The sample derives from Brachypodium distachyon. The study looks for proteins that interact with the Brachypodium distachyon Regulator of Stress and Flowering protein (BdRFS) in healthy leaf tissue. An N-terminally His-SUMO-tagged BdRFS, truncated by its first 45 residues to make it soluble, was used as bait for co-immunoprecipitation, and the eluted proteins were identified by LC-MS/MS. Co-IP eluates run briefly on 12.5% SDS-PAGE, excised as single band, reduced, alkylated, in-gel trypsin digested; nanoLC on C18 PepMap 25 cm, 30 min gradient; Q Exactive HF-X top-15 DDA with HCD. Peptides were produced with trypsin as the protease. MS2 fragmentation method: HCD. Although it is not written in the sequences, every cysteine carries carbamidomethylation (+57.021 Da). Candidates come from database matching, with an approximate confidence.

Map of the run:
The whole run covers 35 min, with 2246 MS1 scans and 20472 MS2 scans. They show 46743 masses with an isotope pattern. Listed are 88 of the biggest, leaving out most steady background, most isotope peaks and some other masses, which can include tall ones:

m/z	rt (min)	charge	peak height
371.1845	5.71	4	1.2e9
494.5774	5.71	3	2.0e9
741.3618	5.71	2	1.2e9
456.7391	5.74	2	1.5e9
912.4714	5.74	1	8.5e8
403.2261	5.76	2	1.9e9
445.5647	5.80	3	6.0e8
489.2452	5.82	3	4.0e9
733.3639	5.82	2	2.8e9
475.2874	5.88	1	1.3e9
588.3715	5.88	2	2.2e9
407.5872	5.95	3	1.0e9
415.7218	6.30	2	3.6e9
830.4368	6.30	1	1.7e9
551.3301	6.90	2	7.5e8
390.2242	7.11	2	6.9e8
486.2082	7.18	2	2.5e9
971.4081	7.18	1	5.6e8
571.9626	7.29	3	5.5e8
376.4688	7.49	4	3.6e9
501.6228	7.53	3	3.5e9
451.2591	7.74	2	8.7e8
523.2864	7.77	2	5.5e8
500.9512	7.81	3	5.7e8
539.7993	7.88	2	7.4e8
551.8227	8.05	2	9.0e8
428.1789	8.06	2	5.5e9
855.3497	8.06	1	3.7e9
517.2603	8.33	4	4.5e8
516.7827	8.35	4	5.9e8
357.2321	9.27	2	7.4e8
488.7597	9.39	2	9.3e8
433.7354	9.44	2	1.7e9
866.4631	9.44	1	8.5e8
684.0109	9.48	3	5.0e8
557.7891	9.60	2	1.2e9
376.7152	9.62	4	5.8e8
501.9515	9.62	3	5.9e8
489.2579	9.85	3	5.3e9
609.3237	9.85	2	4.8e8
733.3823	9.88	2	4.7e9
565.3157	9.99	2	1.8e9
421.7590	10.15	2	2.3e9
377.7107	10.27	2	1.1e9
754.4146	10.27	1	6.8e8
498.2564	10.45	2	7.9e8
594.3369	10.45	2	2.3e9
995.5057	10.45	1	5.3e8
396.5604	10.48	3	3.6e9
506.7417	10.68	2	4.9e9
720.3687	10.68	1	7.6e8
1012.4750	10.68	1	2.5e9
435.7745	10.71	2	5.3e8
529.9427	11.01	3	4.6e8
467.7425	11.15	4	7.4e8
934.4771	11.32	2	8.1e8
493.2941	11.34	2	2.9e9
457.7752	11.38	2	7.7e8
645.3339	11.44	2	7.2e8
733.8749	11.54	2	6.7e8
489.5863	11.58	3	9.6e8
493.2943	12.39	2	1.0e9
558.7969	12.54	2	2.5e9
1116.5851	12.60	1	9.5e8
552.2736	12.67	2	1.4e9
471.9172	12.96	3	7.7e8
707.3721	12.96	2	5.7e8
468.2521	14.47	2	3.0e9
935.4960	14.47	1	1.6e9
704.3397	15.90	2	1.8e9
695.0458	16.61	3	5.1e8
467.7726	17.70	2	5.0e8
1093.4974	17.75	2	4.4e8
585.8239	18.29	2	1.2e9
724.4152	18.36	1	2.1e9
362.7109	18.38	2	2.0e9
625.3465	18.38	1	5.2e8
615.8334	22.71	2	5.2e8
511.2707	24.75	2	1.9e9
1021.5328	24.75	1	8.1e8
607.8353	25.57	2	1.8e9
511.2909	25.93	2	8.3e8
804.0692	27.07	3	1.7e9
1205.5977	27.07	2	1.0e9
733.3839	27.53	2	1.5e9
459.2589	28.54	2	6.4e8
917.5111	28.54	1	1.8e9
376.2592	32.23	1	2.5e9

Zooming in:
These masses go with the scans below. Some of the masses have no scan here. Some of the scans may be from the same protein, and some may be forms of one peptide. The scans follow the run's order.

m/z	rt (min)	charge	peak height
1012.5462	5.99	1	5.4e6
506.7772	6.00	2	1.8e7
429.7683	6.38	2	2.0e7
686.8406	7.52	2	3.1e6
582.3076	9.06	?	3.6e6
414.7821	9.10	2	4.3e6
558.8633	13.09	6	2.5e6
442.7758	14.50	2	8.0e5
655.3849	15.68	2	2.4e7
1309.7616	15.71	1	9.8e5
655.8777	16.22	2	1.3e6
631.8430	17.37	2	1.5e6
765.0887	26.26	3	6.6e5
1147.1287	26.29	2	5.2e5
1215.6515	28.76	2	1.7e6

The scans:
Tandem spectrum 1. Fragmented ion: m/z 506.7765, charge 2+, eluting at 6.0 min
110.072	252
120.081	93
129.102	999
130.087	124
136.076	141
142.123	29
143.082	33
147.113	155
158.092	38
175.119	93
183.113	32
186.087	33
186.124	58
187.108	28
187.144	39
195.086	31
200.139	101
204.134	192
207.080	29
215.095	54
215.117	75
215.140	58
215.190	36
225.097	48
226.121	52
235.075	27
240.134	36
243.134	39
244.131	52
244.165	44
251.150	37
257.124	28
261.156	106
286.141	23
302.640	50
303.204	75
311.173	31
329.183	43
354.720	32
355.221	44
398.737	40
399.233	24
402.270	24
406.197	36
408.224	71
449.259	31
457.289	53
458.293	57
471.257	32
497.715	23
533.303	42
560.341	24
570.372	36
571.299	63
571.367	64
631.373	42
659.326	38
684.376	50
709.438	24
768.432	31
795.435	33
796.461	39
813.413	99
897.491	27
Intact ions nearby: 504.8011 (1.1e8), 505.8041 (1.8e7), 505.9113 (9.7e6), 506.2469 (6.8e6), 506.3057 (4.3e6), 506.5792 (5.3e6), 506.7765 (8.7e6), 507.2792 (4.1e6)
Candidates, best first: {"AKELYFNK": "99%"}
Assigned peaks: {"immonium F": 120.081, "y(1)-H2O": 129.102, "y(1)-NH3": 130.087, "immonium Y": 136.076, "y(1)": 147.113, "b(2)-NH3": 183.113, "b(2)": 200.139, "y(2)-NH3": 244.131, "y(2)": 261.156, "b(3)-H2O": 311.173, "b(3)": 329.183, "int. ELY": 406.197, "y(3)": 408.224, "y(7)²⁺": 471.257, "y(5)": 684.376, "y(6)": 813.413}

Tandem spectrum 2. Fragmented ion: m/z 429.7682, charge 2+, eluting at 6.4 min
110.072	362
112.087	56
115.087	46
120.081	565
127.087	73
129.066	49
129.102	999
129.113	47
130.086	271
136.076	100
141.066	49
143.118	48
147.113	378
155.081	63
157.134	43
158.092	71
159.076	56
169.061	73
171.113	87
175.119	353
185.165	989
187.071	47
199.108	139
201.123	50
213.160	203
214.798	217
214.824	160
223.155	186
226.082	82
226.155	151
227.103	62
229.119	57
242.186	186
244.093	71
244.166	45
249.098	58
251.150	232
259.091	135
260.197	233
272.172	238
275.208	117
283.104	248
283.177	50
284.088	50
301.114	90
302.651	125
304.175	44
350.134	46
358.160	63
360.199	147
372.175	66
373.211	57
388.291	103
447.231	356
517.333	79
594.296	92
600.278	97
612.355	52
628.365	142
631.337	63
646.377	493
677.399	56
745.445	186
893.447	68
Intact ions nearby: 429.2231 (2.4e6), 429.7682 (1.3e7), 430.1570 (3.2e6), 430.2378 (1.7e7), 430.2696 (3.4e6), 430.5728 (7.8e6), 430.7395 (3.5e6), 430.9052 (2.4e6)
Candidates, best first: {"LVEELKK": "99%"}
Assigned peaks: {"y(1)-H2O": 129.102, "y(1)-NH3": 130.086, "y(1)": 147.113, "a(2)": 185.165, "b(2)": 213.160, "y(2)": 275.208, "int. VEE": 358.160, "int. EEL": 372.175, "y(3)": 388.291, "y(4)": 517.333, "y(5)-H2O": 628.365, "y(5)": 646.377, "y(6)": 745.445}

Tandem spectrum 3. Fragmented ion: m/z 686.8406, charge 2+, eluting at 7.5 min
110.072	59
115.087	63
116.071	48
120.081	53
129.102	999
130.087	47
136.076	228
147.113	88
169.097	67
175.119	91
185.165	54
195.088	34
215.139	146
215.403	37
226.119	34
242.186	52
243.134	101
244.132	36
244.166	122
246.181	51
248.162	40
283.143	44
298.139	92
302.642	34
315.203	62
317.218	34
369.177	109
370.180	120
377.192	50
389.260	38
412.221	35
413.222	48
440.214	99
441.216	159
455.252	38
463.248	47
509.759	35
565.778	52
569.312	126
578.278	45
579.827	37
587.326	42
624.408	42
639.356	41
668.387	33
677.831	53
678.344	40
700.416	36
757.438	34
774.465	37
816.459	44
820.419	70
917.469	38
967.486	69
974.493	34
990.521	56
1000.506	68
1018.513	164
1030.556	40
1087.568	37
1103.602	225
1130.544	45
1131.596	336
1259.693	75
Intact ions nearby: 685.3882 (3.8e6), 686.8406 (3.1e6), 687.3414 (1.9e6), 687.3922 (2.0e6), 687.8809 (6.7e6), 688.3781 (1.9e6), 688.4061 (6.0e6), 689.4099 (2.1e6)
Candidates, best first: {"ELYFNKDGSATK": "99%"}
Assigned peaks: {"immonium F": 120.081, "y(1)-H2O": 129.102, "y(1)-NH3": 130.087, "immonium Y": 136.076, "y(1)": 147.113, "a(2)": 215.139, "b(2)": 243.134, "y(2)": 248.162, "y(5)": 463.248, "y(10)²⁺": 565.778, "y(6)": 578.278, "parent-H2O²⁺": 677.831, "y(8)": 820.419, "y(9)": 967.486, "y(10)": 1130.544}

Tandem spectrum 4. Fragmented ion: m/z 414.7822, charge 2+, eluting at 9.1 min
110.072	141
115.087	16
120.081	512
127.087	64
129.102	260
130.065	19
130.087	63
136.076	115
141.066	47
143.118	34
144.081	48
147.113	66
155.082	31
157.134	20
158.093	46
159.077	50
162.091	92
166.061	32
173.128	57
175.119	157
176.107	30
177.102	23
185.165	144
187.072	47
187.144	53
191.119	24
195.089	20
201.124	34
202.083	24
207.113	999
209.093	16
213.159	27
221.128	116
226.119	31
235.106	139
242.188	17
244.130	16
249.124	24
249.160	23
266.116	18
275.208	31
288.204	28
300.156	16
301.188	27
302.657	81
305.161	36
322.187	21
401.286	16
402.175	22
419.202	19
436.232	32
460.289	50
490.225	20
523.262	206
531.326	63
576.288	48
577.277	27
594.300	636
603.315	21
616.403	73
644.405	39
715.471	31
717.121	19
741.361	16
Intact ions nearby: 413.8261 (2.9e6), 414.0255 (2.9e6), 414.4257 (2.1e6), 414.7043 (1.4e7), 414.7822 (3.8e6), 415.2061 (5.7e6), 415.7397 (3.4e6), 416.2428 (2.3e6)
Candidates, best first: {"LVDLLKK": "90%"}
Assigned peaks: {"y(1)-H2O": 129.102, "y(1)-NH3": 130.087, "y(1)": 147.113, "a(2)": 185.165, "b(2)": 213.159, "y(2)": 275.208, "y(5)": 616.403, "y(6)": 715.471}

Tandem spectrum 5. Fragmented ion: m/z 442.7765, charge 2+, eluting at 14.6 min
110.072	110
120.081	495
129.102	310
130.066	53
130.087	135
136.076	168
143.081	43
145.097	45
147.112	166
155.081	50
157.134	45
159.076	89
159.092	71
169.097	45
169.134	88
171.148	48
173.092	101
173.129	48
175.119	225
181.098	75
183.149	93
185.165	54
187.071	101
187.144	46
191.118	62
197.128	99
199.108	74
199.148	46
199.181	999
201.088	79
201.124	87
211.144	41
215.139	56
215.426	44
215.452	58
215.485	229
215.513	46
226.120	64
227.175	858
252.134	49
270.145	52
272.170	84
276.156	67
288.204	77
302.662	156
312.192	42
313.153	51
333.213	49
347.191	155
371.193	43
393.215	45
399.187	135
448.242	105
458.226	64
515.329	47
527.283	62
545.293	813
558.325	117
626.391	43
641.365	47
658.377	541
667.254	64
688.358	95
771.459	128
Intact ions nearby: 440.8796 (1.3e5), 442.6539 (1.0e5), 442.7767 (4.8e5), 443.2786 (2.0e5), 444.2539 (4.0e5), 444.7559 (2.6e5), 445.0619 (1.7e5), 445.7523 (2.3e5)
Candidates, best first: {"ILLPTAEK": "99%"}
Assigned peaks: {"y(1)-H2O": 129.102, "y(1)-NH3": 130.087, "int. TA-CO": 145.097, "y(1)": 147.112, "int. TA-H2O": 155.081, "int. TA": 173.092, "int. PT-H2O": 181.098, "int. LP-CO": 183.149, "int. PT": 199.108, "a(2)": 199.181, "int. AE": 201.088, "int. LP": 211.144, "b(2)": 227.175, "int. PTA-H2O": 252.134, "int. PTA": 270.145, "y(2)": 276.156, "int. LPT": 312.192, "y(3)": 347.191, "int. PTAE": 399.187, "y(4)": 448.242, "y(5)-H2O": 527.283, "y(5)": 545.293, "y(6)": 658.377, "y(7)": 771.459}

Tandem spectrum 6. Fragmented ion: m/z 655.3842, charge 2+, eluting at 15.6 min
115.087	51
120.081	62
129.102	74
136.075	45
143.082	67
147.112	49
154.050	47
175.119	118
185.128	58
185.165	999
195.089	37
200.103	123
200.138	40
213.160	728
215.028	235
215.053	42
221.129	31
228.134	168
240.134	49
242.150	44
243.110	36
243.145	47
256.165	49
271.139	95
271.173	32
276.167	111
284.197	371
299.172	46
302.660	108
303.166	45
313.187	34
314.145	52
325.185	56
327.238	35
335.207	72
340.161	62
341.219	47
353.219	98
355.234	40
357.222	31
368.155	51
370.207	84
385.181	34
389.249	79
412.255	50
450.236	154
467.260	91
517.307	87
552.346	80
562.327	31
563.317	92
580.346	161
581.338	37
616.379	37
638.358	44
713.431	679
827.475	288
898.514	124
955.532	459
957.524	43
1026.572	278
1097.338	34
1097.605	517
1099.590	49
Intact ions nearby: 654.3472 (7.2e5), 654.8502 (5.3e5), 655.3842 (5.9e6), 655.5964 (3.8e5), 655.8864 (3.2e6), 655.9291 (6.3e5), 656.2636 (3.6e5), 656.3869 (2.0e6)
Candidates, best first: {"VIAAGANPVQITR": "99%"}
Assigned peaks: {"int. AA-CO": 115.087, "int. AA": 143.082, "y(1)": 175.119, "int. IA": 185.128, "a(2)": 185.165, "int. AAG": 200.103, "int. VQ-CO": 200.138, "b(2)": 213.160, "int. VQ": 228.134, "int. QI": 242.150, "int. GAN": 243.110, "int. IAA": 256.165, "int. AAGA": 271.139, "y(2)": 276.167, "b(3)": 284.197, "int. IAAG": 313.187, "int. AGAN": 314.145, "int. PVQ": 325.185, "a(4)": 327.238, "int. GANP": 340.161, "int. VQI": 341.219, "b(4)": 355.234, "y(6)²⁺": 357.222, "y(3)": 389.249, "b(5)": 412.255, "y(4)": 517.307, "y(5)": 616.379, "y(6)": 713.431, "y(7)": 827.475, "y(8)": 898.514, "y(9)": 955.532, "y(10)": 1026.572, "y(11)": 1097.605}

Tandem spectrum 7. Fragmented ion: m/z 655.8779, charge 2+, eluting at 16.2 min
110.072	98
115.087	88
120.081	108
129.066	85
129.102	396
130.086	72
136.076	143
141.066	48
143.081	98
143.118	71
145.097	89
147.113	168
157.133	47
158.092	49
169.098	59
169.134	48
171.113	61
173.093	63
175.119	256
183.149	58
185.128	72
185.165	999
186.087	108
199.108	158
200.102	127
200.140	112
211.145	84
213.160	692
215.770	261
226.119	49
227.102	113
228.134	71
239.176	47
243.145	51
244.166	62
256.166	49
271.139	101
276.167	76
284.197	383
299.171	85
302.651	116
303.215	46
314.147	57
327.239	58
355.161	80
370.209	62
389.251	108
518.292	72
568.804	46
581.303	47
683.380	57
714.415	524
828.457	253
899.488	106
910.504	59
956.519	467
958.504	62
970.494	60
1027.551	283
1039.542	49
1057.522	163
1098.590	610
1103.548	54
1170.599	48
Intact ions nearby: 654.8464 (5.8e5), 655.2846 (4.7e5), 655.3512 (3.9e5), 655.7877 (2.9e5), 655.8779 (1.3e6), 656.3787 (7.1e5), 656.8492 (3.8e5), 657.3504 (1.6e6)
Against scan 6, the neutral mass is about 0.99 Da heavier. The peaks in common include that scan's b(2), b(3), y(1), y(2) and y(3). Moved by the same mass: scan 6's y(4) to 518.292, y(6) to 714.415, y(7) to 828.457, y(8) to 899.488, y(9) to 956.519.
Candidates, best first: {"VIAAGANPVQ(deam)ITR": "98%"}
Assigned peaks: {"int. AA-CO": 115.087, "int. AG": 129.066, "int. AA": 143.081, "int. IA-CO": 157.133, "y(1)-NH3": 158.092, "y(1)": 175.119, "int. IA": 185.128, "a(2)": 185.165, "int. AN": 186.087, "int. AAG": 200.102, "b(2)": 213.160, "int. IAA": 256.166, "int. AAGA": 271.139, "y(2)": 276.167, "b(3)": 284.197, "int. AGAN": 314.147, "y(3)": 389.251, "y(4)": 518.292, "y(6)": 714.415, "y(7)": 828.457, "y(8)": 899.488, "y(9)": 956.519, "y(10)": 1027.551, "y(11)": 1098.590}

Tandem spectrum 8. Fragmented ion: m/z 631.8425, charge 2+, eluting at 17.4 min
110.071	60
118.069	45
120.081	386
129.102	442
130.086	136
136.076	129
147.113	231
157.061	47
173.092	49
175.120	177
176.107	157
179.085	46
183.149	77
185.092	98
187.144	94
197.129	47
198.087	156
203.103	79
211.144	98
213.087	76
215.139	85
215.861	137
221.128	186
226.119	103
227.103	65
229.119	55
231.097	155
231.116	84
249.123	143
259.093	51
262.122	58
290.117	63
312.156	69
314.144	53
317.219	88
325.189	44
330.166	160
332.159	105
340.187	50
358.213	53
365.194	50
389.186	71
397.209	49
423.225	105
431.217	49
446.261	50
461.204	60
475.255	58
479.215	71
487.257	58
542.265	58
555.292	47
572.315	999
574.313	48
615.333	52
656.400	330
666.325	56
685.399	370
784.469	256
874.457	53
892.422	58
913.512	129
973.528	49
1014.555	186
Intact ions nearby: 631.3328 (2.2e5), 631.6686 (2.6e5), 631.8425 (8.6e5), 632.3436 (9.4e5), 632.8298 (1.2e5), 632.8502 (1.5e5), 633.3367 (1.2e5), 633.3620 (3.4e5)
Candidates, best first: {"FTTEVIPVNSR": "99%"}
Assigned peaks: {"immonium F": 120.081, "y(1)": 175.120, "int. IP-CO": 183.149, "int. TT-H2O": 185.092, "int. PV": 197.129, "int. TT": 203.103, "int. IP": 211.144, "int. TE-H2O": 213.087, "a(2)": 221.128, "int. EV": 229.119, "int. TE": 231.097, "b(2)-H2O": 231.116, "b(2)": 249.123, "int. TEV-H2O": 312.156, "int. TEV": 330.166, "b(3)-H2O": 332.159, "int. TTEV": 431.217, "b(4)-H2O": 461.204, "y(4)": 475.255, "b(4)": 479.215, "y(5)-NH3": 555.292, "y(5)": 572.315, "y(6)": 685.399, "y(7)": 784.469, "y(8)": 913.512, "y(9)": 1014.555}

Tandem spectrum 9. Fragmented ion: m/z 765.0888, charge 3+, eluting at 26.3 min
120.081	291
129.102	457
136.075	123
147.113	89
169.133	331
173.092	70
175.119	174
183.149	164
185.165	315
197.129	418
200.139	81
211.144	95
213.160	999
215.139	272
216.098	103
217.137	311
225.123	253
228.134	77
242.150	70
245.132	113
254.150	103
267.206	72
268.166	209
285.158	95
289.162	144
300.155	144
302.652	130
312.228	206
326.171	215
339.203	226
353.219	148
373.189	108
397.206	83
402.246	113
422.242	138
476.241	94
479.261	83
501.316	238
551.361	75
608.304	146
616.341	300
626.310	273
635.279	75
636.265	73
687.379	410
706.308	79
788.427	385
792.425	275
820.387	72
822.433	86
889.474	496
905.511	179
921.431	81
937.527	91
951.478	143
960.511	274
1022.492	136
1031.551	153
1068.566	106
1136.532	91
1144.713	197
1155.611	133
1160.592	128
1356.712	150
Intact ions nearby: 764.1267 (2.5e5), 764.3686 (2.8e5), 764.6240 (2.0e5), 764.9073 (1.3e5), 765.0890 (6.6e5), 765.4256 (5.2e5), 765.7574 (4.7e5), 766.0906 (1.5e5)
Candidates, best first: {"VLVPVAAGTEPVEAATTADVLNR": "99%"}
Assigned peaks: {"y(1)": 175.119, "a(2)": 185.165, "b(2)": 213.160, "int. VAA": 242.150, "int. PVA": 268.166, "y(2)": 289.162, "int. VEA": 300.155, "b(3)": 312.228, "int. EPV": 326.171, "int. PVAA": 339.203, "int. PVEA": 397.206, "y(3)": 402.246, "y(4)": 501.316, "y(5)": 616.341, "y(6)": 687.379, "y(7)": 788.427, "y(8)": 889.474, "b(10)": 937.527, "y(9)": 960.511, "y(10)": 1031.551, "y(11)": 1160.592, "y(13)": 1356.712}

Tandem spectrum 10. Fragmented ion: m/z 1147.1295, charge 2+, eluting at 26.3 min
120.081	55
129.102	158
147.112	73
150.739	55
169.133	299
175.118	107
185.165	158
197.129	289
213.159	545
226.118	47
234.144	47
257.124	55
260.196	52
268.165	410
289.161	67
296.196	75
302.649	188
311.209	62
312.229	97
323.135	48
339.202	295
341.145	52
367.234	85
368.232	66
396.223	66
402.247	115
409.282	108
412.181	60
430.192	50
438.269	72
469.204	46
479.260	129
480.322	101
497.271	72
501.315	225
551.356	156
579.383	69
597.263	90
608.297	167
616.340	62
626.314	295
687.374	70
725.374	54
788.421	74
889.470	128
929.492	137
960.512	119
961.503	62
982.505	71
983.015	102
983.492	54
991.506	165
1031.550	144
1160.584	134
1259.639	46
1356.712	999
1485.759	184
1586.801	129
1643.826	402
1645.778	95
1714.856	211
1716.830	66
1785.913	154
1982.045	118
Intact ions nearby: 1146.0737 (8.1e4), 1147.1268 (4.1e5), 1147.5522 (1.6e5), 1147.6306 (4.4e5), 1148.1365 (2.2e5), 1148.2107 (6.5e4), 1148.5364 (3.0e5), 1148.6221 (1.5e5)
The same neutral mass as scan 9, at another charge and at about the same time. The peaks in common include scan 9's y(5), y(6), y(7), y(8), y(9), y(10), y(11) and y(13).
Candidates, best first: {"VLVPVAAGTEPVEAATTADVLNR": "99%"}
Assigned peaks: {"int. VP-CO": 169.133, "y(1)": 175.118, "a(2)": 185.165, "int. VP": 197.129, "b(2)": 213.159, "int. PVA": 268.165, "y(2)": 289.161, "int. VPV": 296.196, "b(3)": 312.229, "int. PVAA": 339.202, "int. VPVA": 367.234, "int. PVAAG": 396.223, "y(3)": 402.247, "b(4)": 409.282, "int. PVAAGT": 497.271, "y(4)": 501.315, "b(6)": 579.383, "y(5)": 616.340, "y(6)": 687.374, "y(7)": 788.421, "y(8)": 889.470, "y(9)": 960.512, "y(20)-H2O²⁺": 982.505, "y(20)-NH3²⁺": 983.015, "y(20)²⁺": 991.506, "y(10)": 1031.550, "y(11)": 1160.584, "y(12)": 1259.639, "y(13)": 1356.712, "y(14)": 1485.759, "y(15)": 1586.801, "y(16)": 1643.826, "y(17)": 1714.856, "y(18)": 1785.913, "y(20)": 1982.045}

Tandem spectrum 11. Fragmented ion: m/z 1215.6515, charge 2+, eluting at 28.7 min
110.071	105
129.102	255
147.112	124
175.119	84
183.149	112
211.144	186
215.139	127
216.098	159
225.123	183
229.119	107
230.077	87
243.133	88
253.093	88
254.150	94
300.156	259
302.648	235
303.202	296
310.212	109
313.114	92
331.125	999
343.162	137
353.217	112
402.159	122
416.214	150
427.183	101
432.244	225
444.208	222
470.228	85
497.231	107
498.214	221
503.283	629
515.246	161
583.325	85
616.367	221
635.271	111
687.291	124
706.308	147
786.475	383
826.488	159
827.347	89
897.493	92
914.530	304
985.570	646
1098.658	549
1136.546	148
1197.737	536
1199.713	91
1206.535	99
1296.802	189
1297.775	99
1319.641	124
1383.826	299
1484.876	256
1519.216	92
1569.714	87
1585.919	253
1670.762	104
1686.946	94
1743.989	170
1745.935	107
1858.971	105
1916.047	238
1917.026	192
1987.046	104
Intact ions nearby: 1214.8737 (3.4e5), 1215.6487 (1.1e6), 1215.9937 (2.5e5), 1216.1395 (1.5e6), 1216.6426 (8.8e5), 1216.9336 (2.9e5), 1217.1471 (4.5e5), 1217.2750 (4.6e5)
Candidates, best first: {"TNDLAGDGTTTSVVLAQGLIAEGVK": "90%"}
Assigned peaks: {"y(1)-H2O": 129.102, "y(1)": 147.112, "b(2)": 216.098, "int. DL": 229.119, "int. ND": 230.077, "int. DLA": 300.156, "y(3)": 303.202, "b(3)-H2O": 313.114, "b(3)": 331.125, "int. NDL": 343.162, "a(4)": 416.214, "b(4)-NH3": 427.183, "y(4)": 432.244, "b(4)": 444.208, "b(5)-H2O": 497.231, "b(5)-NH3": 498.214, "y(5)": 503.283, "b(5)": 515.246, "y(6)": 616.367, "b(7)": 687.291, "y(8)": 786.475, "b(9)-H2O": 827.347, "y(9)-NH3": 897.493, "y(9)": 914.530, "y(10)": 985.570, "y(11)": 1098.658, "y(12)": 1197.737, "y(13)": 1296.802, "y(14)": 1383.826, "y(15)": 1484.876, "y(16)": 1585.919, "y(17)": 1686.946, "y(18)": 1743.989, "y(20)": 1916.047, "y(21)": 1987.046}

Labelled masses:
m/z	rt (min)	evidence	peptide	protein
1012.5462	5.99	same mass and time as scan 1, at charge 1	AKELYFNK	RuBisCO large subunit-binding protein subunit beta, chloroplastic (I1H1D0)
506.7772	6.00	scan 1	AKELYFNK	RuBisCO large subunit-binding protein subunit beta, chloroplastic (I1H1D0)
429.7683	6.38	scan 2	LVEELKK	RuBisCO large subunit-binding protein subunit beta, chloroplastic (I1H1D0)
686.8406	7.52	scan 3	ELYFNKDGSATK	RuBisCO large subunit-binding protein subunit beta, chloroplastic (I1H1D0)
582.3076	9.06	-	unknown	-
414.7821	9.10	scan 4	LVDLLKK	DJ-1/PfpI domain-containing protein (I1HDA7)
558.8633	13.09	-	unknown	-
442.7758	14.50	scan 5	ILLPTAEK	Aminopeptidase (A0A0Q3ER89)
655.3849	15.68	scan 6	VIAAGANPVQITR	RuBisCO large subunit-binding protein subunit beta, chloroplastic (I1H1D0)
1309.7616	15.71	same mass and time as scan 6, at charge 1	VIAAGANPVQITR	RuBisCO large subunit-binding protein subunit beta, chloroplastic (I1H1D0)
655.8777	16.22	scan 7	VIAAGANPVQ(deam)ITR	RuBisCO large subunit-binding protein subunit beta, chloroplastic (I1H1D0)
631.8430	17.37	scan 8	FTTEVIPVNSR	DJ-1/PfpI domain-containing protein (I1HDA7)
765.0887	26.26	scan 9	VLVPVAAGTEPVEAATTADVLNR	DJ-1/PfpI domain-containing protein (I1HDA7)
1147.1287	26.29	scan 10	VLVPVAAGTEPVEAATTADVLNR	DJ-1/PfpI domain-containing protein (I1HDA7)
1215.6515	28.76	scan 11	TNDLAGDGTTTSVVLAQGLIAEGVK	RuBisCO large subunit-binding protein subunit beta, chloroplastic (I1H1D0)

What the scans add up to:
- Scans 1, 2, 3, 6, 7 and 11: 5 peptides of RuBisCO large subunit-binding protein subunit beta, chloroplastic (LOC100837414, I1H1D0). These scans cover residues 55-68, 135-172 and 181-187 of its 599 residues.
- Scans 4, 8, 9 and 10: 3 peptides of DJ-1/PfpI domain-containing protein (LOC100825193, I1HDA7). These scans cover residues 32-54, 165-175 and 325-331 of its 423 residues.